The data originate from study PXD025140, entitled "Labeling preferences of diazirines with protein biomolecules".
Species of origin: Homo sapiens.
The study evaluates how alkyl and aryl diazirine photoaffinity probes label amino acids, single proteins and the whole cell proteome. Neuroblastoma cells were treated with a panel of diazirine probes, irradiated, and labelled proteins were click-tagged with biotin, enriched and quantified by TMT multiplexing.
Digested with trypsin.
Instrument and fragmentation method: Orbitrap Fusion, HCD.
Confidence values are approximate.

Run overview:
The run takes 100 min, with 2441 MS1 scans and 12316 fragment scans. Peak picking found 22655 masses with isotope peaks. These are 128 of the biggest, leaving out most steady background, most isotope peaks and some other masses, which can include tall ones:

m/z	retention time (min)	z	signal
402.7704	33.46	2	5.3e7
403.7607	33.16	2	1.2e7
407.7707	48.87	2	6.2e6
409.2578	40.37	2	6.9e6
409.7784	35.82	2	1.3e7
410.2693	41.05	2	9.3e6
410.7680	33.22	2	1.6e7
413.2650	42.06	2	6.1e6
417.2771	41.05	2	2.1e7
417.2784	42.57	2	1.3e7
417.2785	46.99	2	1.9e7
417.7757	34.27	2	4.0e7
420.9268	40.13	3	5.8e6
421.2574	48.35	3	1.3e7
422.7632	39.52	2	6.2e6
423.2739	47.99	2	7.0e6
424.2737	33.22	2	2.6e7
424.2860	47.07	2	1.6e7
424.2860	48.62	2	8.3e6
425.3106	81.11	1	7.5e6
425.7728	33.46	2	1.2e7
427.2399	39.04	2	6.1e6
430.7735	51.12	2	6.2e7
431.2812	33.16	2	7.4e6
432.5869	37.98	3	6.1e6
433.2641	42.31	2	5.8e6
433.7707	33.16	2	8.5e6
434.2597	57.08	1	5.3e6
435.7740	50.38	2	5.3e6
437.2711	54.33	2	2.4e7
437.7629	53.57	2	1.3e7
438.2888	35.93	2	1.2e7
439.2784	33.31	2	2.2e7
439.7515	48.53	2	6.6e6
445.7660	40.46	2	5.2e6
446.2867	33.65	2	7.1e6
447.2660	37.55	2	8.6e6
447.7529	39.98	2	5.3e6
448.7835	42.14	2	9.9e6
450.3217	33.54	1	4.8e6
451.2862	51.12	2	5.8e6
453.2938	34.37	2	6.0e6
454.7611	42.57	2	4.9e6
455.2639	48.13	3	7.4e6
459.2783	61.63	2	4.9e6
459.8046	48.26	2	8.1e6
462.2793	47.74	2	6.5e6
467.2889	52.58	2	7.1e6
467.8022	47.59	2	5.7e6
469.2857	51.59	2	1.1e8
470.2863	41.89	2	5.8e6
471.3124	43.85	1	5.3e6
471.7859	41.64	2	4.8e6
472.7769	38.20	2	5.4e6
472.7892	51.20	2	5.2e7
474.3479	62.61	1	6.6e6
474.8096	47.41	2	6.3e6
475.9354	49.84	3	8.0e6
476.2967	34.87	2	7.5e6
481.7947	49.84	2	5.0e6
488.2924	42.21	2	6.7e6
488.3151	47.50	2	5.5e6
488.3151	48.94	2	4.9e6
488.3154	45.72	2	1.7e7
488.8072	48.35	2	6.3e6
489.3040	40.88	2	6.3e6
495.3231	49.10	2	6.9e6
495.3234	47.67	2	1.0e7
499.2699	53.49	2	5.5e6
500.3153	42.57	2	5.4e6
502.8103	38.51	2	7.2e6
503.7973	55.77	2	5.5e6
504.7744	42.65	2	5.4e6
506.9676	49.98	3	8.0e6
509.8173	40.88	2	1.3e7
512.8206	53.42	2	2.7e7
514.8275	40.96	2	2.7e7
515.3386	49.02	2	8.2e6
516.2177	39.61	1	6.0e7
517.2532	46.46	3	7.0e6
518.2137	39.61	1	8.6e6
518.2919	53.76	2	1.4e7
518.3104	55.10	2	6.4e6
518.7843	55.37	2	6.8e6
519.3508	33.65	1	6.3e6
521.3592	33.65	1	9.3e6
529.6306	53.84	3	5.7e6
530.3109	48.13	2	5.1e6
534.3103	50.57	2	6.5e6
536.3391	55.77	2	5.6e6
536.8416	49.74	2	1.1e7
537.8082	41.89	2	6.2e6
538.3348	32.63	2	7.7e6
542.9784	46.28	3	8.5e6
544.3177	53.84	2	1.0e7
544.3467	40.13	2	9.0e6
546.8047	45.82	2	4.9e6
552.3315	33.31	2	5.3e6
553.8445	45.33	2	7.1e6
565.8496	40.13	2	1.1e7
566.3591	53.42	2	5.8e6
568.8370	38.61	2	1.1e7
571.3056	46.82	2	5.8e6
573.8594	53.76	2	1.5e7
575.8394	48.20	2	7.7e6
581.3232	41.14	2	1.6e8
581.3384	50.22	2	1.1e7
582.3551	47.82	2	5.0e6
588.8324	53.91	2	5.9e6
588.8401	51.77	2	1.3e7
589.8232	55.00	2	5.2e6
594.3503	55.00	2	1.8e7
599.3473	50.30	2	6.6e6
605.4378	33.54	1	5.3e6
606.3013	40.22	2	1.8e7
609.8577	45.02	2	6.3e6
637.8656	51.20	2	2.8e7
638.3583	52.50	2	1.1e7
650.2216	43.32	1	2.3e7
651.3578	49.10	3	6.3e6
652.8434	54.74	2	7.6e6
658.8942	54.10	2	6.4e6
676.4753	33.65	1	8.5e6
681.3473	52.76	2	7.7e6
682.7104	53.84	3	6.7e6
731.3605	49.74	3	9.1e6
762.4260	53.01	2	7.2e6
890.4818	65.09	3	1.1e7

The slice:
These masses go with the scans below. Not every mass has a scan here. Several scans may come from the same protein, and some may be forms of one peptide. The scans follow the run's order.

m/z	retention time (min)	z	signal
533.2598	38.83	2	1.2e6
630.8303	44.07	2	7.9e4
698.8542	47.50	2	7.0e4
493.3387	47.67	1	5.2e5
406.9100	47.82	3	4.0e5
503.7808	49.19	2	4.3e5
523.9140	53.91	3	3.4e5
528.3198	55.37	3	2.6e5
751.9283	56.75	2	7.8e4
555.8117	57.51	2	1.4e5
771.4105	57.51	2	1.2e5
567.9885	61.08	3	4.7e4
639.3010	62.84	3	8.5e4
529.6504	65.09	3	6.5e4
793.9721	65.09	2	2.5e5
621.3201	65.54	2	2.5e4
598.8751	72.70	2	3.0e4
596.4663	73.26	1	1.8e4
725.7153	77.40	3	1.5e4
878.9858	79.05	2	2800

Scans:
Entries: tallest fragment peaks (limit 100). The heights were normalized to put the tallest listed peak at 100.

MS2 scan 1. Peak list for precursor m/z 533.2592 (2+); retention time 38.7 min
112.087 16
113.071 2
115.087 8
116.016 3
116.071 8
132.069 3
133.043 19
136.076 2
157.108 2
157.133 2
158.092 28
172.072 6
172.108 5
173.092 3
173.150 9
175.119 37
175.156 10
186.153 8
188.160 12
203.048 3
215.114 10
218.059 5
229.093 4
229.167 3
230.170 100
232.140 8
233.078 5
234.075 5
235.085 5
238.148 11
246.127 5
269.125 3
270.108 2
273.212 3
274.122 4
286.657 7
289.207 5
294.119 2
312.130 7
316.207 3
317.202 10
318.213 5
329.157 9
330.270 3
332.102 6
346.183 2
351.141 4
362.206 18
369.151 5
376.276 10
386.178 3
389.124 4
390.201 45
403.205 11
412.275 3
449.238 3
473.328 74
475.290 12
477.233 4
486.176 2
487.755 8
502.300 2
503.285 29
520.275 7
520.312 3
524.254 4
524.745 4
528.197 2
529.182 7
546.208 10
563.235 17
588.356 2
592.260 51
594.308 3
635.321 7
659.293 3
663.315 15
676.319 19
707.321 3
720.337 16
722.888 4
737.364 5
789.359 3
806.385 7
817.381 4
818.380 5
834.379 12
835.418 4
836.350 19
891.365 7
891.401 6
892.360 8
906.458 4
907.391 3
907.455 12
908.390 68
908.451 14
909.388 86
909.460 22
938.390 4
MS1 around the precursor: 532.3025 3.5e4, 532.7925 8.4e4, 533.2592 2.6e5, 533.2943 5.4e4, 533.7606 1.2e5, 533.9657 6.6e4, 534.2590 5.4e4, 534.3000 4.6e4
Matched peaks: 175.12 = y1 +R, 232.14 = y2 +G, 346.18 = y3 +N, 403.21 = y4 +G, 563.24 = y5 +C[Carbamidomethyl], 676.32 = y6 +I, 390.20 = b1 +[TMT6plex]-C[Carbamidomethyl], 503.29 = b2 +I, 663.32 = b3 +C[Carbamidomethyl], 720.34 = b4 +G, 834.38 = b5 +N, 891.40 = b6 +G, 157.11 = y1-H2O, 158.09 = y1-NH3, 215.11 = y2-NH3, 329.16 = y3-NH3, 386.18 = y4-NH3, 546.21 = y5-NH3, 659.29 = y6-NH3, 362.21 = a1, 475.29 = a2, 635.32 = a3, 806.39 = a5, 524.25 = prec-H2O(2+), 524.75 = prec-NH3(2+), 229.09 = int GNG, 332.10 = int C[Carbamidomethyl]GN, 389.12 = int C[Carbamidomethyl]GNG, 112.09 = R-NH3 immonium, 133.04 = C(cam) immonium, 230.17 = tag ion
Assignment: [TMT6plex]-C[Carbamidomethyl]IC[Carbamidomethyl]GNGR (very high)

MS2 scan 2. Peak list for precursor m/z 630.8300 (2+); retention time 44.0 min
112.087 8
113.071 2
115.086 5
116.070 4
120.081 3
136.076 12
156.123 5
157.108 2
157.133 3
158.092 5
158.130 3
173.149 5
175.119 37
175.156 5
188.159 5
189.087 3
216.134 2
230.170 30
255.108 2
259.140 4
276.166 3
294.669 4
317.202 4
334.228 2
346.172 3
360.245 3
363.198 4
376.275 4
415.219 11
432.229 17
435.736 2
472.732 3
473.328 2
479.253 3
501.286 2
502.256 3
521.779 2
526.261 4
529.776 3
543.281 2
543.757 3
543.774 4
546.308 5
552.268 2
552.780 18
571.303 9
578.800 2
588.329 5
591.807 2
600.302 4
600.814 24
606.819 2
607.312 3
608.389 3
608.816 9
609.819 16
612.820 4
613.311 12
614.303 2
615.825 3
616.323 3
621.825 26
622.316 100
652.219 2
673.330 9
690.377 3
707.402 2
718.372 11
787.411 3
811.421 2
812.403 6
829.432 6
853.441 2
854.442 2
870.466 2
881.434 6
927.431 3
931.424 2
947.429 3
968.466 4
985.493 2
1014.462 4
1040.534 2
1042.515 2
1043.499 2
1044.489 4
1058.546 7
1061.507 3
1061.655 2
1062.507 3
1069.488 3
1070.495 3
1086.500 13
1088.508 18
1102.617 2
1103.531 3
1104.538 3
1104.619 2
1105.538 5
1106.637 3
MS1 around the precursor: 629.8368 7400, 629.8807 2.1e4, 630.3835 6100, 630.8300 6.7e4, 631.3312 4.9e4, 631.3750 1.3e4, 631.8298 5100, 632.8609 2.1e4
Matched peaks: 175.12 = y1 +R, 276.17 = y2 +T, 363.20 = y3 +S, 526.26 = y4 +Y, 673.33 = y5 +F, 829.43 = y6 +R, 415.22 = y6(2+), 472.73 = y7(2+) +D, 317.20 = b1 +[TMT6plex]-S, 432.23 = b2 +D, 588.33 = b3 +R, 985.49 = b6 +FYS, 543.77 = b7(2+) +T, 157.11 = y1-H2O, 158.09 = y1-NH3, 259.14 = y2-NH3, 346.17 = y3-NH3, 811.42 = y6-H2O, 812.40 = y6-NH3, 927.43 = y7-NH3, 571.30 = b3-NH3, 718.37 = b4-NH3, 881.43 = b5-NH3, 968.47 = b6-NH3, 621.83 = prec-H2O(2+), 622.32 = prec-NH3(2+), 189.09 = int ST, 112.09 = R-NH3 immonium, 120.08 = F immonium, 136.08 = Y immonium, 230.17 = tag ion
Assignment: [TMT6plex]-SDRFYSTR (very high)

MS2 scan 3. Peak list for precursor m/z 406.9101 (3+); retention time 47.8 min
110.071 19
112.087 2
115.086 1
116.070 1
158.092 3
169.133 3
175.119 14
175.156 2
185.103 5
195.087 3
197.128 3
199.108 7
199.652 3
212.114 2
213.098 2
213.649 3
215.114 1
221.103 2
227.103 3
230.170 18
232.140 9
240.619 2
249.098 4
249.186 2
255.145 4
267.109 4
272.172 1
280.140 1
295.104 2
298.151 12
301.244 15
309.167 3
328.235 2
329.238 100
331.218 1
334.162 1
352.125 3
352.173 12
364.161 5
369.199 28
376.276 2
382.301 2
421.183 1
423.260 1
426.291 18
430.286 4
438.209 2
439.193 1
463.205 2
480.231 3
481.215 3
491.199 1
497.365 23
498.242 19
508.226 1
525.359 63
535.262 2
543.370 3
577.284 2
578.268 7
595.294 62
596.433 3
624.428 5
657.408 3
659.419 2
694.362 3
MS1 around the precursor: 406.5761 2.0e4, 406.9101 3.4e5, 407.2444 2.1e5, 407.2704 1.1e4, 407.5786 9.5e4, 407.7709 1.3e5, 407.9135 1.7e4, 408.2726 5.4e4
Matched peaks: 175.12 = y1 +R, 232.14 = y2 +G, 369.20 = y3 +H, 185.10 = y3(2+), 498.24 = y4 +E, 595.29 = y5 +P, 298.15 = y5(2+), 694.36 = y6 +V, 329.24 = b1 +[TMT6plex]-V, 426.29 = b2 +P, 525.36 = b3 +V, 624.43 = b4 +V, 158.09 = y1-NH3, 215.11 = y2-NH3, 352.17 = y3-NH3, 480.23 = y4-H2O, 481.22 = y4-NH3, 240.62 = y4-H2O(2+), 577.28 = y5-H2O, 578.27 = y5-NH3, 301.24 = a1, 497.37 = a3, 596.43 = a4, 169.13 = int PV-CO, 195.09 = int HG, 197.13 = int PV, 199.11 = int PE-CO, 227.10 = int PE, 249.10 = int EH-H2O, 267.11 = int EH, 364.16 = int PEH, 421.18 = int PEHG, 110.07 = H immonium, 112.09 = R-NH3 immonium, 230.17 = tag ion
Assignment: [TMT6plex]-VPVVPEHGR (very high)

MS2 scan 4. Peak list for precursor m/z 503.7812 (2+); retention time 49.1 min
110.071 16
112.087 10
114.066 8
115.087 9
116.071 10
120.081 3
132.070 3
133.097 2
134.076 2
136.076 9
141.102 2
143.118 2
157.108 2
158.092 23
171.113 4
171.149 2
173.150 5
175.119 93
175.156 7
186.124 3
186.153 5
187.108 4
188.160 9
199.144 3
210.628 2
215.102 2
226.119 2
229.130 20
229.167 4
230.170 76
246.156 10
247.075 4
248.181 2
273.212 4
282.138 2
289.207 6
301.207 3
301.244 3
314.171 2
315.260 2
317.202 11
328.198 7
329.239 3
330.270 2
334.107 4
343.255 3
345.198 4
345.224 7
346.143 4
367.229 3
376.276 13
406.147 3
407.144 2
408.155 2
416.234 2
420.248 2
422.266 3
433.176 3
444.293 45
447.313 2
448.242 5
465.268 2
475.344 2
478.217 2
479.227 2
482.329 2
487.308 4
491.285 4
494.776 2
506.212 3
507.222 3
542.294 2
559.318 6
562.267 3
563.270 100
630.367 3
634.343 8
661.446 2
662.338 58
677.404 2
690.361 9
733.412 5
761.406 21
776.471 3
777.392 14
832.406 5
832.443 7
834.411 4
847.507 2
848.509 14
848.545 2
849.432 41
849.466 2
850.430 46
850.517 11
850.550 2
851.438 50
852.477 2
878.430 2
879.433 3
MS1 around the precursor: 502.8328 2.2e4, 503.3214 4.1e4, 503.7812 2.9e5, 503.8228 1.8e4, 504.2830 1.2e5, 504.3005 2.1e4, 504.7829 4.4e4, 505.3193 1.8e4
Matched peaks: 175.12 = y1 +R, 246.16 = y2 +A, 345.22 = y3 +V, 444.29 = y4 +V, 559.32 = y5 +D, 690.36 = y6 +M, 317.20 = b1 +[TMT6plex]-S, 448.24 = b2 +M, 563.27 = b3 +D, 662.34 = b4 +V, 761.41 = b5 +V, 832.44 = b6 +A, 157.11 = y1-H2O, 158.09 = y1-NH3, 229.13 = y2-NH3, 328.20 = y3-NH3, 542.29 = y5-NH3, 289.21 = a1, 420.25 = a2, 634.34 = a4, 733.41 = a5, 494.78 = prec-H2O(2+), 143.12 = int VA-CO, 171.11 = int VA, 171.15 = int VV-CO, 187.11 = int DV-CO, 199.14 = int VV, 215.10 = int DV, 247.08 = int MD, 314.17 = int DVV, 346.14 = int MDV, 112.09 = R-NH3 immonium, 230.17 = tag ion
Assignment: [TMT6plex]-SMDVVAR (very high)

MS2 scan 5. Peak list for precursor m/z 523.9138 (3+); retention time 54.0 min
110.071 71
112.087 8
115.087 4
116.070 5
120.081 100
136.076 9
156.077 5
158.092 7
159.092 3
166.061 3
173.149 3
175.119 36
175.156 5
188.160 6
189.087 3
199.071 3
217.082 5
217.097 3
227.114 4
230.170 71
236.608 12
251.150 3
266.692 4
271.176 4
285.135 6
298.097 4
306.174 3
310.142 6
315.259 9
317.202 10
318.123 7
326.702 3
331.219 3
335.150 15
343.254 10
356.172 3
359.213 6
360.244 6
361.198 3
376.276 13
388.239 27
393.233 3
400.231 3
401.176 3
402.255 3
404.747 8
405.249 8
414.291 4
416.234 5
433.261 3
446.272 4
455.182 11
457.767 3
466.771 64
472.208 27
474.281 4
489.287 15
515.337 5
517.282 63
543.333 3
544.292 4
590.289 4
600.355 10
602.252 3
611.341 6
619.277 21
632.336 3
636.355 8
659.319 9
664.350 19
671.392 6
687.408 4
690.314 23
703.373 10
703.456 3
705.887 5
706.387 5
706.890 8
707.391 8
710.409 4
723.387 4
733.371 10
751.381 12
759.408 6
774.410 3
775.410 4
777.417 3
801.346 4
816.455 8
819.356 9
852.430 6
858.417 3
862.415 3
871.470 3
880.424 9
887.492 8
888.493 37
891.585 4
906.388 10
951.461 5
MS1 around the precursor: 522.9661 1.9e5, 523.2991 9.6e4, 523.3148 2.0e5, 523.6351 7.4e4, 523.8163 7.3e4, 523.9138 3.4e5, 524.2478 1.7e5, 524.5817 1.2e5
Matched peaks: 175.12 = y1 +R, 335.15 = y2 +C[Carbamidomethyl], 472.21 = y3 +H, 236.61 = y3(2+), 619.28 = y4 +F, 310.14 = y4(2+), 690.31 = y5 +A, 819.36 = y6 +E, 906.39 = y7 +S, 317.20 = b1 +[TMT6plex]-S, 388.24 = b2 +A, 517.28 = b3 +E, 664.35 = b4 +F, 751.38 = b5 +S, 880.42 = b6 +E, 951.46 = b7 +A, 158.09 = y1-NH3, 318.12 = y2-NH3, 455.18 = y3-NH3, 602.25 = y4-NH3, 801.35 = y6-H2O, 401.18 = y6-H2O(2+), 733.37 = b5-H2O, 862.42 = b6-H2O, 360.24 = a2, 489.29 = a3, 636.36 = a4, 723.39 = a5, 852.43 = a6, 189.09 = int SE-CO, 199.07 = int SE-H2O, 217.08 = int SE, 285.14 = int FH, 298.10 = int HC[Carbamidomethyl], 356.17 = int AFH, 110.07 = H immonium, 112.09 = R-NH3 immonium, 120.08 = F immonium, 230.17 = tag ion
Assignment: [TMT6plex]-SAEFSEAFHC[Carbamidomethyl]R (very high)

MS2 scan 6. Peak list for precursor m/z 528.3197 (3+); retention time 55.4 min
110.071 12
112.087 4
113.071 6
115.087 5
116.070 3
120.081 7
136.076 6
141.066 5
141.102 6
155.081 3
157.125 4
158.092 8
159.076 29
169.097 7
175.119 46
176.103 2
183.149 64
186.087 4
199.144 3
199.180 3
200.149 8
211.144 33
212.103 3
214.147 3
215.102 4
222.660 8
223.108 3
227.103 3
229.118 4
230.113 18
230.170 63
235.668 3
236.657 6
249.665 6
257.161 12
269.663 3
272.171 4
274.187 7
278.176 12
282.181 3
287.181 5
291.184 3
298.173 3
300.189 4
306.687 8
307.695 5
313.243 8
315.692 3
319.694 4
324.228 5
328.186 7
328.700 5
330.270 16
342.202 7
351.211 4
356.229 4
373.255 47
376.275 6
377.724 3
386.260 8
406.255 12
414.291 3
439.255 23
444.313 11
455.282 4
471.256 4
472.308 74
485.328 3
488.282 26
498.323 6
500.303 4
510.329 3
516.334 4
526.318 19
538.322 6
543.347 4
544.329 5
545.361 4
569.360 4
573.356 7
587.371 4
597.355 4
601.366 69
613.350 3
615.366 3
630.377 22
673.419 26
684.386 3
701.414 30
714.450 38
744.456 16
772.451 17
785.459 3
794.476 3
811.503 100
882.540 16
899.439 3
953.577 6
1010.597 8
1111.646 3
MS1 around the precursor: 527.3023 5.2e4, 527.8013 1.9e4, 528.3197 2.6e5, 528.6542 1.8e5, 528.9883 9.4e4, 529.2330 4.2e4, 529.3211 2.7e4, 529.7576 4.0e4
Matched peaks: 175.12 = y1 +R, 274.19 = y2 +V, 373.26 = y3 +V, 488.28 = y4 +D, 601.37 = y5 +I, 714.45 = y6 +I, 811.50 = y7 +P, 406.26 = y7(2+), 882.54 = y8 +A, 953.58 = y9 +A, 1010.60 = y10 +G, 1111.65 = y11 +T, 472.31 = b2 +NK[TMT6plex], 236.66 = b2(2+), 573.36 = b3 +T, 287.18 = b3(2+), 630.38 = b4 +G, 315.69 = b4(2+), 701.41 = b5 +A, 351.21 = b5(2+), 772.45 = b6 +A, 158.09 = y1-NH3, 257.16 = y2-NH3, 356.23 = y3-NH3, 471.26 = y4-NH3, 794.48 = y7-NH3, 455.28 = b2-NH3, 278.18 = b3-H2O(2+), 613.35 = b4-NH3, 306.69 = b4-H2O(2+), 684.39 = b5-NH3, 342.20 = b5-H2O(2+), 377.72 = b6-H2O(2+), 444.31 = a2, 545.36 = a3, 673.42 = a5, 744.46 = a6, 141.07 = int TG-H2O, 141.10 = int AP-CO, 159.08 = int TG, 169.10 = int AP, 183.15 = int PI-CO, 199.14 = int VV, 211.14 = int PI, 212.10 = int TGA-H2O, 215.10 = int DV, 229.12 = int ID, 230.11 = int TGA, 282.18 = int API, 324.23 = int PII, 328.19 = int IDV, 439.26 = int PIID, 498.32 = int K[TMT6plex]TG-H2O, 516.33 = int K[TMT6plex]TG, 538.32 = int PIIDV, 587.37 = int K[TMT6plex]TGA, 112.09 = R-NH3 immonium, 230.17 = tag ion
Assignment: NK[TMT6plex]TGAAPIIDVVR (very high)

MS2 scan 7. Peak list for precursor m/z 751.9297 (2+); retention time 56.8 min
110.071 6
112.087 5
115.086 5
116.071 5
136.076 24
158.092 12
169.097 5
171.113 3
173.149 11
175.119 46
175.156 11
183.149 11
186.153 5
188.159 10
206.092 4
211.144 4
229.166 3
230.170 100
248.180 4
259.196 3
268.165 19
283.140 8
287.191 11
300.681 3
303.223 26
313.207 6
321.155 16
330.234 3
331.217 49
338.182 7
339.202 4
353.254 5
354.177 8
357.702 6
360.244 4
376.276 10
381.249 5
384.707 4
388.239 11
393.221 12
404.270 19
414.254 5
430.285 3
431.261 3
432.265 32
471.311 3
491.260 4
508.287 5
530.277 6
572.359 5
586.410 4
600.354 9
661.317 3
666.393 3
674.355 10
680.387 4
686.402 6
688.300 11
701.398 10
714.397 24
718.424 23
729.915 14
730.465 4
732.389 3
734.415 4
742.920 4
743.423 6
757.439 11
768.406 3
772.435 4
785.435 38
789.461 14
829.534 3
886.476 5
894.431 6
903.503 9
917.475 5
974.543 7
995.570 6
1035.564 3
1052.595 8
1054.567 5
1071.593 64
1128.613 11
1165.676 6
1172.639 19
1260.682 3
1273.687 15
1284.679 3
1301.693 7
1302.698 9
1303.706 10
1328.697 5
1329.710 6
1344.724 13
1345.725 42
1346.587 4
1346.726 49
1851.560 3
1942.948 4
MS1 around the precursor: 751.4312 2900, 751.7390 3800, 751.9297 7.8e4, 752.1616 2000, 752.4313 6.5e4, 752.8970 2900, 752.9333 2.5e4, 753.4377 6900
Matched peaks: 175.12 = y1 +R, 338.18 = y2 +Y, 508.29 = y4 +GL, 718.42 = y6 +PI, 789.46 = y7 +A, 903.50 = y8 +N, 974.54 = y9 +A, 1071.59 = y10 +P, 1172.64 = y11 +T, 331.22 = b1 +[TMT6plex]-T, 432.27 = b2 +T, 600.35 = b4 +PA, 714.40 = b5 +N, 785.44 = b6 +A, 995.57 = b8 +PI, 1052.60 = b9 +G, 1165.68 = b10 +L, 158.09 = y1-NH3, 321.16 = y2-NH3, 491.26 = y4-NH3, 701.40 = y6-NH3, 772.44 = y7-NH3, 886.48 = y8-NH3, 1054.57 = y10-NH3, 414.25 = b2-H2O, 768.41 = b6-NH3, 1035.56 = b9-NH3, 303.22 = a1, 404.27 = a2, 572.36 = a4, 686.40 = a5, 757.44 = a6, 742.92 = prec-H2O(2+), 743.42 = prec-NH3(2+), 169.10 = int PA, 171.11 = int IG, 183.15 = int PI-CO, 211.14 = int PI, 268.17 = int PIG, 283.14 = int PAN, 339.20 = int APIG, 354.18 = int PANA, 381.25 = int PIGL, 112.09 = R-NH3 immonium, 136.08 = Y immonium, 230.17 = tag ion
Assignment: [TMT6plex]-TTPANAPIGLYR (very high)

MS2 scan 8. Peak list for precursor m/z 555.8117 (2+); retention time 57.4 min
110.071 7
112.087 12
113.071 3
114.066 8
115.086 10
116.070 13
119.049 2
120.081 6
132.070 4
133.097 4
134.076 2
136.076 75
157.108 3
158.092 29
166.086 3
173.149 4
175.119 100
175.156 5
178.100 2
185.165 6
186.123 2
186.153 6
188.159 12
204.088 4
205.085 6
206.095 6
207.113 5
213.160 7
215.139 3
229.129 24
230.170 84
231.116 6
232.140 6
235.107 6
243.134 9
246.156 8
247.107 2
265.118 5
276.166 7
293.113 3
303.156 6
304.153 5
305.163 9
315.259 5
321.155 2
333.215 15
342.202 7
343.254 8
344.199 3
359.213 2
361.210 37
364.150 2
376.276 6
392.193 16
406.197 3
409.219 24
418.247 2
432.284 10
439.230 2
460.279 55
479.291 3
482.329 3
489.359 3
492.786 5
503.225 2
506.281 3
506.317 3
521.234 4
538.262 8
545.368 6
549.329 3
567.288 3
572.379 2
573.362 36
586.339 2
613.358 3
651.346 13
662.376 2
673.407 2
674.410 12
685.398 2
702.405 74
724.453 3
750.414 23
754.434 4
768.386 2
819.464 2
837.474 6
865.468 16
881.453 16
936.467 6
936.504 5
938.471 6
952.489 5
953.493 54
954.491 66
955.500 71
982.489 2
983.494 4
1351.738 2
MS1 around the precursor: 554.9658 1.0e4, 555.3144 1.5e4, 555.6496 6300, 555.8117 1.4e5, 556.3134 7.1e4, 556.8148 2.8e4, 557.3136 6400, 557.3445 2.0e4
Matched peaks: 175.12 = y1 +R, 246.16 = y2 +A, 409.22 = y3 +Y, 538.26 = y4 +E, 651.35 = y5 +I, 750.41 = y6 +V, 361.21 = b1 +[TMT6plex]-M, 460.28 = b2 +V, 573.36 = b3 +I, 702.41 = b4 +E, 865.47 = b5 +Y, 936.50 = b6 +A, 157.11 = y1-H2O, 158.09 = y1-NH3, 229.13 = y2-NH3, 392.19 = y3-NH3, 521.23 = y4-NH3, 333.22 = a1, 432.28 = a2, 545.37 = a3, 674.41 = a4, 837.47 = a5, 185.17 = int VI-CO, 207.11 = int YA-CO, 213.16 = int VI, 215.14 = int IE-CO, 235.11 = int YA, 243.13 = int IE, 265.12 = int EY-CO, 293.11 = int EY, 342.20 = int VIE, 364.15 = int EYA, 406.20 = int IEY, 112.09 = R-NH3 immonium, 136.08 = Y immonium, 230.17 = tag ion
Assignment: [TMT6plex]-MVIEYAR (very high)

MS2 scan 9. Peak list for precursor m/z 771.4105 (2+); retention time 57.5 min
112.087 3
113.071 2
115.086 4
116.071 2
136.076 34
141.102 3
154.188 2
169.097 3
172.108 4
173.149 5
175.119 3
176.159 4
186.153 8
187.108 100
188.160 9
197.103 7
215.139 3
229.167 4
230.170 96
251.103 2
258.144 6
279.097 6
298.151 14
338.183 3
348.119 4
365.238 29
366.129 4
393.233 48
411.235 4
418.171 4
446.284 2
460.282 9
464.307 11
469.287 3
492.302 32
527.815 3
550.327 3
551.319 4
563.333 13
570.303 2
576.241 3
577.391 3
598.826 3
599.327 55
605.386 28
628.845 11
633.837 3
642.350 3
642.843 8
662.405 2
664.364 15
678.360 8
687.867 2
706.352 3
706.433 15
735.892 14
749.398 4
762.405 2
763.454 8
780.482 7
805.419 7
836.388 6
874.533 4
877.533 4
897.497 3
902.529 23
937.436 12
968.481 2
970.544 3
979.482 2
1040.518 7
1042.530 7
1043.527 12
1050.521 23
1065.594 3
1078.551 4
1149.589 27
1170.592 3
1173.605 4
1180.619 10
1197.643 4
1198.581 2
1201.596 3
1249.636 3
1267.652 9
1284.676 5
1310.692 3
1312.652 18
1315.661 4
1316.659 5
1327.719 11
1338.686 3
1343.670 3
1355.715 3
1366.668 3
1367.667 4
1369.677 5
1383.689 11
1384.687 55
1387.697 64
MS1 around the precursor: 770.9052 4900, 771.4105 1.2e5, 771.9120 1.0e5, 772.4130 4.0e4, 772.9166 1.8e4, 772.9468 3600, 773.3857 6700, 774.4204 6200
Matched peaks: 187.11 = y2 +PA, 258.14 = y3 +A, 836.39 = y8, 937.44 = y9 +T, 1050.52 = y10 +L, 1149.59 = y11 +V, 393.23 = b1 +[TMT6plex]-Y, 492.30 = b2 +V, 605.39 = b3 +L, 706.43 = b4 +T, 763.45 = b5 +G, 460.28 = b6(2+) +R, 1197.64 = b8 +YD, 599.33 = b8(2+), 1284.68 = b9 +S, 642.84 = b9(2+), 1355.72 = b10 +A, 678.36 = b10(2+), 169.10 = y2-H2O, 902.53 = b6-NH3, 1065.59 = b7-NH3, 1180.62 = b8-NH3, 1267.65 = b9-NH3, 633.84 = b9-H2O(2+), 1338.69 = b10-NH3, 365.24 = a1, 464.31 = a2, 577.39 = a3, 1327.72 = a10, 762.41 = prec-H2O(2+), 215.14 = int LT, 251.10 = int YD-CO, 279.10 = int YD, 348.12 = int YDS-H2O, 366.13 = int YDS, 112.09 = R-NH3 immonium, 136.08 = Y immonium, 230.17 = tag ion
Assignment: [TMT6plex]-YVLTGRYDSAPA (very high)

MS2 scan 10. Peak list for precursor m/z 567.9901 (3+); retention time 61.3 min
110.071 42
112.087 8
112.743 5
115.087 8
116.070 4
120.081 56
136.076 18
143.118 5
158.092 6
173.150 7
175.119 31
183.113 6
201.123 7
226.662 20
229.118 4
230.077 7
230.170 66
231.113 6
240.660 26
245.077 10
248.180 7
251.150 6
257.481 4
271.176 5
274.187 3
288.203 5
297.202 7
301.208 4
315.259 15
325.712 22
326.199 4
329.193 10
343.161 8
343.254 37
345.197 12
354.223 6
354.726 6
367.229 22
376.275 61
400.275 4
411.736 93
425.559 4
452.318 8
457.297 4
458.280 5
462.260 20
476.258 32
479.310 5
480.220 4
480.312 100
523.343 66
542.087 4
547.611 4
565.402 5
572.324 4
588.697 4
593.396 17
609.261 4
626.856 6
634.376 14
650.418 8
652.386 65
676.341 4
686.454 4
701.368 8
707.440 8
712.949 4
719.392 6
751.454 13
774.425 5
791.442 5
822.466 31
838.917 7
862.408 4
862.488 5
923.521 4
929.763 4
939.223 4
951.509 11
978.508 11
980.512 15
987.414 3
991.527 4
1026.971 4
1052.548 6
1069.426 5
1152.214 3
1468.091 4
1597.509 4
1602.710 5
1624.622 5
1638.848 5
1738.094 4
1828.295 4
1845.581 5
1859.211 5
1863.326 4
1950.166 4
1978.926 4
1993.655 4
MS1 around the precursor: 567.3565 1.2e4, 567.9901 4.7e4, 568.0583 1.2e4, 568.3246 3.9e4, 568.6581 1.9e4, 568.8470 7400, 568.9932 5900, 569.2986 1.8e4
Matched peaks: 376.28 = y1 +K[TMT6plex], 523.34 = y2 +F, 652.39 = y3 +E, 751.45 = y4 +V, 1052.55 = y7 +GDE, 343.25 = b1 +[TMT6plex]-I, 480.31 = b2 +H, 240.66 = b2(2+), 593.40 = b3 +L, 297.20 = b3(2+), 650.42 = b4 +G, 325.71 = b4(2+), 707.44 = b5 +G, 354.22 = b5(2+), 822.47 = b6 +D, 411.74 = b6(2+), 951.51 = b7 +E, 476.26 = b7(2+), 634.38 = y3-H2O, 367.23 = y4-H2O(2+), 862.49 = y5-H2O, 315.26 = a1, 452.32 = a2, 565.40 = a3, 923.52 = a7, 201.12 = int EV-CO, 229.12 = int EV, 230.08 = int GGD, 245.08 = int DE, 251.15 = int HL, 343.16 = int LGGD, 110.07 = H immonium, 120.08 = F immonium, 230.17 = tag ion
Assignment: [TMT6plex]-IHLGGDEVEFK[TMT6plex] (very high)

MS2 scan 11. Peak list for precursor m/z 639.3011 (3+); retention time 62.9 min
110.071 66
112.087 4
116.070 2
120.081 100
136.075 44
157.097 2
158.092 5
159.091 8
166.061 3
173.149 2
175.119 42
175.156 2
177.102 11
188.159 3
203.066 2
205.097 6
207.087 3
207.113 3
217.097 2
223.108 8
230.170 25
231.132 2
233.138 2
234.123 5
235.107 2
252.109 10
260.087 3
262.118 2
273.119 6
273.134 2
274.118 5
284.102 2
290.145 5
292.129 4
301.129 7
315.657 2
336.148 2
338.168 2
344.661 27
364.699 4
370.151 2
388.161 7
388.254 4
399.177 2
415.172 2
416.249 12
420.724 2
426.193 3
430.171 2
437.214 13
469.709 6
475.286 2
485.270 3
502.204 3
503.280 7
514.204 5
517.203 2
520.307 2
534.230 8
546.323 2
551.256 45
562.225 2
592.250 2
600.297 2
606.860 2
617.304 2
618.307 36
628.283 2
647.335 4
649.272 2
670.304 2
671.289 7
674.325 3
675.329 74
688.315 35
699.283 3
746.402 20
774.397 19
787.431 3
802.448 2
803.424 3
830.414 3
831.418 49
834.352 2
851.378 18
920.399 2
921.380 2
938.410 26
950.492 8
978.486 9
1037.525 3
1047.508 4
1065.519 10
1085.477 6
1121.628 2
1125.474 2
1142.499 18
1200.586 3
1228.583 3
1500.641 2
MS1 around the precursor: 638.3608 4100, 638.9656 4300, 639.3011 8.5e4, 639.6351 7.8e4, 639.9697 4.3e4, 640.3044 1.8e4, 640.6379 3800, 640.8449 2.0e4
Matched peaks: 175.12 = y1 +R, 290.15 = y2 +D, 437.21 = y3 +F, 551.26 = y4 +N, 688.32 = y5 +H, 344.66 = y5(2+), 851.38 = y6 +Y, 426.19 = y6(2+), 938.41 = y7 +S, 469.71 = y7(2+), 1085.48 = y8 +F, 1142.50 = y9 +G, 1500.64 = y13, 416.25 = b1 +[TMT6plex]-W, 503.28 = b2 +S, 618.31 = b3 +D, 675.33 = b4 +G, 774.40 = b5 +V, 831.42 = b6 +G, 978.49 = b7 +F, 1065.52 = b8 +S, 1228.58 = b9 +Y, 158.09 = y1-NH3, 273.12 = y2-NH3, 534.23 = y4-NH3, 670.30 = y5-H2O, 671.29 = y5-NH3, 336.15 = y5-NH3(2+), 834.35 = y6-NH3, 920.40 = y7-H2O, 921.38 = y7-NH3, 1125.47 = y9-NH3, 485.27 = b2-H2O, 600.30 = b3-H2O, 1047.51 = b8-H2O, 674.33 = b10-H2O(2+), 388.25 = a1, 475.29 = a2, 647.34 = a4, 746.40 = a5, 803.42 = a6, 950.49 = a7, 1037.53 = a8, 1200.59 = a9, 157.10 = int GV, 177.10 = int GF-CO, 203.07 = int SD, 205.10 = int GF, 207.11 = int FS-CO, 217.10 = int FS-H2O, 234.12 = int NF-CO, 235.11 = int FS, 252.11 = int HN, 260.09 = int SDG, 262.12 = int NF, 273.13 = int YH-CO, 274.12 = int GFS-H2O, 292.13 = int GFS, 301.13 = int YH, 370.15 = int SYH-H2O, 388.16 = int SYH, 399.18 = int HNF, 415.17 = int YHN, 502.20 = int SYHN, 514.20 = int HNFD, 110.07 = H immonium, 112.09 = R-NH3 immonium, 120.08 = F immonium, 136.08 = Y immonium, 159.09 = W immonium, 230.17 = tag ion
Assignment: [TMT6plex]-WSDGVGFSYHNFDR (very high)

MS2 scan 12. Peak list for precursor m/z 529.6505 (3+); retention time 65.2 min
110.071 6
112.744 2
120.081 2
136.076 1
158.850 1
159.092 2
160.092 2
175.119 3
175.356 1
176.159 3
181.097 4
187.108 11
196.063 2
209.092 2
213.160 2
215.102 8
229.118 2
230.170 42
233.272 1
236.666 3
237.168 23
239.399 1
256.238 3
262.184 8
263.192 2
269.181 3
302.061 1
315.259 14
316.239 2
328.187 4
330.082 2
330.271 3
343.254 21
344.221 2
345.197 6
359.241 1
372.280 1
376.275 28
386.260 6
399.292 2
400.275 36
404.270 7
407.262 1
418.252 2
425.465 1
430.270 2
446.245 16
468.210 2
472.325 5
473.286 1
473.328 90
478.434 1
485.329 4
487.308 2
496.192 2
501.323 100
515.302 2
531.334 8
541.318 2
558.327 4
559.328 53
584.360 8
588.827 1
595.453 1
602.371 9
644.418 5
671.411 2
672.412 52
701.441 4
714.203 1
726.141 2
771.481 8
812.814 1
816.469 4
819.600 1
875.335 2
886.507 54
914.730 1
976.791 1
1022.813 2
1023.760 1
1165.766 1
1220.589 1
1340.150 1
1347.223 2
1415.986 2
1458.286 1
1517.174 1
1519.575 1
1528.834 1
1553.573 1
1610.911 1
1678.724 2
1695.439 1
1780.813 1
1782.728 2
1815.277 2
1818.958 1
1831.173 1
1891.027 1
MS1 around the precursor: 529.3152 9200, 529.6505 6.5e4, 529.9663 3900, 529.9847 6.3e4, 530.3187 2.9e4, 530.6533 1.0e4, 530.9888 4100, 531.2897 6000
Matched peaks: 376.28 = y1 +K[TMT6plex], 473.33 = y2 +P, 237.17 = y2(2+), 602.37 = y3 +E, 701.44 = y4 +V, 816.47 = y5 +D, 345.20 = b1 +[TMT6plex]-D, 446.25 = b2 +T, 559.33 = b3 +L, 672.41 = b4 +L, 771.48 = b5 +V, 886.51 = b6 +D, 584.36 = y3-H2O, 541.32 = b3-H2O, 418.25 = a2, 531.33 = a3, 644.42 = a4, 187.11 = int VD-CO, 213.16 = int LV, 215.10 = int VD, 229.12 = int VE, 328.19 = int LVD, 230.17 = tag ion
Assignment: [TMT6plex]-DTLLVDVEPK[TMT6plex] (very high)

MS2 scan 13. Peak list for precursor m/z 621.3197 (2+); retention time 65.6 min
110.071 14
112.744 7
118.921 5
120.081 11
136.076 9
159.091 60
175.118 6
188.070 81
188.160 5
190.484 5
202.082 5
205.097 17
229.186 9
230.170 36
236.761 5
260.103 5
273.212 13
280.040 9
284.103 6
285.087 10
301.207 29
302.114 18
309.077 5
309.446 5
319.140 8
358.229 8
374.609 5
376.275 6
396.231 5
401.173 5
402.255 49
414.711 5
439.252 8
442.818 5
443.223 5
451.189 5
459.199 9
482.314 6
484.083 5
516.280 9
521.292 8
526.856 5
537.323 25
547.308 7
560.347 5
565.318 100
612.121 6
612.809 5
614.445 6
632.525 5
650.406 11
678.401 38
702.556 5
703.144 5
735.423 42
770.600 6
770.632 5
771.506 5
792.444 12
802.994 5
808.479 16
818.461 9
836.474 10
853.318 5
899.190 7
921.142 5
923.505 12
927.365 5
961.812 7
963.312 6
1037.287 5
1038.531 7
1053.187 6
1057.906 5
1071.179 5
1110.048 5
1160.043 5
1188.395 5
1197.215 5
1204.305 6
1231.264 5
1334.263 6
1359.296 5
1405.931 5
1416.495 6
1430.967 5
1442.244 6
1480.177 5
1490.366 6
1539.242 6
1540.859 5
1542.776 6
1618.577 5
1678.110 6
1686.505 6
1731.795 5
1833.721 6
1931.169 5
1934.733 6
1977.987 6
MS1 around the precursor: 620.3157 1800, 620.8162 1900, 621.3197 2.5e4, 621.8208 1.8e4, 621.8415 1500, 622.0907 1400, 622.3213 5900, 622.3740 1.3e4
Matched peaks: 205.10 = y1 +W, 319.14 = y2 +N, 301.21 = b1 +[TMT6plex]-A, 402.26 = b2 +T, 565.32 = b3 +Y, 678.40 = b4 +I, 735.42 = b5 +G, 836.47 = b6 +T, 923.51 = b7 +S, 302.11 = y2-NH3, 547.31 = b3-H2O, 818.46 = b6-H2O, 273.21 = a1, 537.32 = a3, 650.41 = a4, 808.48 = a6, 612.81 = prec-NH3(2+), 202.08 = int SN, 136.08 = Y immonium, 159.09 = W immonium, 230.17 = tag ion
Assignment: [TMT6plex]-ATYIGTSNW (very high)

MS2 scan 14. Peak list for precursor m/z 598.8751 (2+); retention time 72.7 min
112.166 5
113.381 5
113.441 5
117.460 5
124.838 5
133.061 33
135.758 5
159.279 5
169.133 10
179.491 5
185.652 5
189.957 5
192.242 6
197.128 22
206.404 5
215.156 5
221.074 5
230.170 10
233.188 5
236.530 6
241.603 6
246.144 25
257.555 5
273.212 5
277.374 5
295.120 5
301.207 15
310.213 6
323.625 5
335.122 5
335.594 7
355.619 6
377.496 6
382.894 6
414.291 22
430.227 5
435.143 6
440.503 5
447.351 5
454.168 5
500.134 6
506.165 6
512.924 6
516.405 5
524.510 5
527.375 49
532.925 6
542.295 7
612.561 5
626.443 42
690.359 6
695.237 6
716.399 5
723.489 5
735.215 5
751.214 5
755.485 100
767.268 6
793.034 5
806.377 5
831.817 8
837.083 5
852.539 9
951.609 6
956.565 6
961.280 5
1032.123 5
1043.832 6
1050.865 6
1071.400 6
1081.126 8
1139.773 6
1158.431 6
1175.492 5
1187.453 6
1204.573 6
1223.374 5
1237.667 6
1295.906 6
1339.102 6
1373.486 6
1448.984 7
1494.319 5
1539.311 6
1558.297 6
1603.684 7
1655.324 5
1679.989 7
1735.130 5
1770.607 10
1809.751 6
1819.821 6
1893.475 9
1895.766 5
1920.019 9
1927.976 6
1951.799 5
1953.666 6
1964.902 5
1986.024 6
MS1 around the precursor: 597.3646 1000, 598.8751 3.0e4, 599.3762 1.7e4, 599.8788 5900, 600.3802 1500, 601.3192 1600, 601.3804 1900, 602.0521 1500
Matched peaks: 133.06 = y1 +N, 246.14 = y2 +I, 301.21 = b1 +[TMT6plex]-A, 414.29 = b2 +L, 527.38 = b3 +L, 626.44 = b4 +V, 755.49 = b5 +E, 852.54 = b6 +P, 951.61 = b7 +V, 273.21 = a1, 310.21 = int PVI, 230.17 = tag ion
Assignment: [TMT6plex]-ALLVEPVIN (very high)

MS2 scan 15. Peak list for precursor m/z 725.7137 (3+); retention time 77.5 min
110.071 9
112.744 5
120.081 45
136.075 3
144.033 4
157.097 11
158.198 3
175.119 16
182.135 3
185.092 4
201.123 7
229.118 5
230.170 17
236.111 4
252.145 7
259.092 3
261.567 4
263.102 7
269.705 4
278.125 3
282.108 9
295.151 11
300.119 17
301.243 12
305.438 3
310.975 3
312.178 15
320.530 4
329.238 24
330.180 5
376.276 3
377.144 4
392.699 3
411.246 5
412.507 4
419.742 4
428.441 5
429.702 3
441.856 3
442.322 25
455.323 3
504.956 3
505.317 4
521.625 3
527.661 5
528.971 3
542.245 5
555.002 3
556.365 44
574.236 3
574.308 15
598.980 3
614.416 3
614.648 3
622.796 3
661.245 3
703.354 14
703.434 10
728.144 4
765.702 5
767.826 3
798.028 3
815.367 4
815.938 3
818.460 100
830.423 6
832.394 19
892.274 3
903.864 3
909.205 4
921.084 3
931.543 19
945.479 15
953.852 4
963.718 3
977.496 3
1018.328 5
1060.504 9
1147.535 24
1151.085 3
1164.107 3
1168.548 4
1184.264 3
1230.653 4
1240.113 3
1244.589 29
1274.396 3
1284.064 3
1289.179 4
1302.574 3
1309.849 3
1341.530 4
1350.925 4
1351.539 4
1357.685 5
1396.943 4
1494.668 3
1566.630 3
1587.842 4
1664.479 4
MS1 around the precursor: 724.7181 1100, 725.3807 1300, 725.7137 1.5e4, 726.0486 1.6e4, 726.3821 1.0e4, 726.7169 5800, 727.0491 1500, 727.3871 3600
Matched peaks: 175.12 = y1 +R, 312.18 = y2 +H, 411.25 = y3 +V, 574.31 = y4 +Y, 703.35 = y5 +E, 832.39 = y6 +E, 945.48 = y7 +I, 1060.50 = y8 +D, 1147.54 = y9 +S, 1244.59 = y10 +P, 622.80 = y10(2+), 329.24 = b1 +[TMT6plex]-V, 442.32 = b2 +I, 556.37 = b3 +N, 703.43 = b4 +F, 818.46 = b5 +D, 931.54 = b6 +L, 1230.65 = b9 +PSD, 295.15 = y2-NH3, 815.37 = y6-NH3, 301.24 = a1, 157.10 = int PS-CO, 185.09 = int PS, 201.12 = int DL-CO, 229.12 = int DL, 259.09 = int EE, 263.10 = int FD, 282.11 = int PSD-H2O, 300.12 = int PSD, 377.14 = int NFD, 542.25 = int PSDIE, 110.07 = H immonium, 120.08 = F immonium, 136.08 = Y immonium, 230.17 = tag ion
Assignment: [TMT6plex]-VINFDLPSDIEEYVHR (very high)

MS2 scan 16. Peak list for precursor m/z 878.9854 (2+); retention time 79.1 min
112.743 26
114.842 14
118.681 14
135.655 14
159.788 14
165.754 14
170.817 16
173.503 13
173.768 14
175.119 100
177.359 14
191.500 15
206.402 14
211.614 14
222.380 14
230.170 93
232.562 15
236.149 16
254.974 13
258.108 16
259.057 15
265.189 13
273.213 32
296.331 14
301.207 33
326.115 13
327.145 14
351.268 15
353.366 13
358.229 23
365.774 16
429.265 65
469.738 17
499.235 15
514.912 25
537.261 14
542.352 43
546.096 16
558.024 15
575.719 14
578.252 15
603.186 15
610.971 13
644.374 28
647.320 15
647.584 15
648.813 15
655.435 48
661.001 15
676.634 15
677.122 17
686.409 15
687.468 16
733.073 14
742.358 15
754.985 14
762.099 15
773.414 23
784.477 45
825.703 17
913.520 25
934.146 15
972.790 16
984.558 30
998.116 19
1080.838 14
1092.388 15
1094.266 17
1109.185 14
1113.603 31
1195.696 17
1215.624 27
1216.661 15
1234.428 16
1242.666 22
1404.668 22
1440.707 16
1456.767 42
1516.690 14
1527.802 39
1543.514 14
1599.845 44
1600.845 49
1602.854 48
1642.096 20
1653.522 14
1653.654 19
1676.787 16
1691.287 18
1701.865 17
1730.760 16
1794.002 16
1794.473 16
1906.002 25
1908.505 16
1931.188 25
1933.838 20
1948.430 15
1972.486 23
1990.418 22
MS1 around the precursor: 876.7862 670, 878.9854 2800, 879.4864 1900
Matched peaks: 175.12 = y1 +R, 644.37 = y5, 773.41 = y6 +E, 1215.62 = y10, 1456.77 = y13 +GAL, 301.21 = b1 +[TMT6plex]-A, 358.23 = b2 +G, 429.27 = b3 +A, 542.35 = b4 +L, 655.44 = b5 +L, 784.48 = b6 +E, 913.52 = b7 +E, 984.56 = b8 +A, 1113.60 = b9 +E, 273.21 = a1, 230.17 = tag ion
Assignment: [TMT6plex]-AGALLEEAEQLLDR (very high)

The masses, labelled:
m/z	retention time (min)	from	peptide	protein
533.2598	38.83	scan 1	[TMT6plex]-C[Carbamidomethyl]IC[Carbamidomethyl]GNGR	A2M of Bos taurus, a contaminant
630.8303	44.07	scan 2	[TMT6plex]-SDRFYSTR	LAPTM4A
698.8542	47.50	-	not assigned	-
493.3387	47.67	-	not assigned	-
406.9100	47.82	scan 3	[TMT6plex]-VPVVPEHGR	A2M of Bos taurus, a contaminant
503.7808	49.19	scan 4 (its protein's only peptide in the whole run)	[TMT6plex]-SMDVVAR	TMEM87B (rests on one peptide)
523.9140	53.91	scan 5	[TMT6plex]-SAEFSEAFHC[Carbamidomethyl]R	MME
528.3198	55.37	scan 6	NK[TMT6plex]TGAAPIIDVVR	RPL27A
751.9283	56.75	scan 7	[TMT6plex]-TTPANAPIGLYR	TGM2
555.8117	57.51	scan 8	[TMT6plex]-MVIEYAR	HEXB
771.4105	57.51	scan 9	[TMT6plex]-YVLTGRYDSAPA	Streptavidin (P22629) of Streptomyces avidinii, a contaminant
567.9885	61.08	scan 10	[TMT6plex]-IHLGGDEVEFK[TMT6plex]	HEXB
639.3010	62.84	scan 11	[TMT6plex]-WSDGVGFSYHNFDR	MRC2
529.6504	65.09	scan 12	[TMT6plex]-DTLLVDVEPK[TMT6plex]	SNRPD1
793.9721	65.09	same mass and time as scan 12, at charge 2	[TMT6plex]-DTLLVDVEPK[TMT6plex]	SNRPD1
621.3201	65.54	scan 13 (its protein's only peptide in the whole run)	[TMT6plex]-ATYIGTSNW	PLD3 (rests on one peptide)
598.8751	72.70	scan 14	[TMT6plex]-ALLVEPVIN	TGM2
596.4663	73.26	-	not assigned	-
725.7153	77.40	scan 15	[TMT6plex]-VINFDLPSDIEEYVHR	DDX3X (or a close relative)
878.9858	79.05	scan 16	[TMT6plex]-AGALLEEAEQLLDR	CCT5

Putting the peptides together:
- Scans 1 and 3: 2 peptides of Alpha-2-macroglobulin (A2M, Q7SIH1, Bos taurus), a common contaminant. These scans cover residues 848-854 and 888-896 of its 1510 residues.
- Scans 7 and 14: 2 peptides of Protein-glutamine gamma-glutamyltransferase 2 (TGM2, P21980). These scans cover residues 105-116 and 565-573 of its 687 residues.
- Scans 8 and 10: 2 peptides of Beta-hexosaminidase subunit beta (HEXB, P07686). These scans cover residues 273-279 and 349-359 of its 556 residues.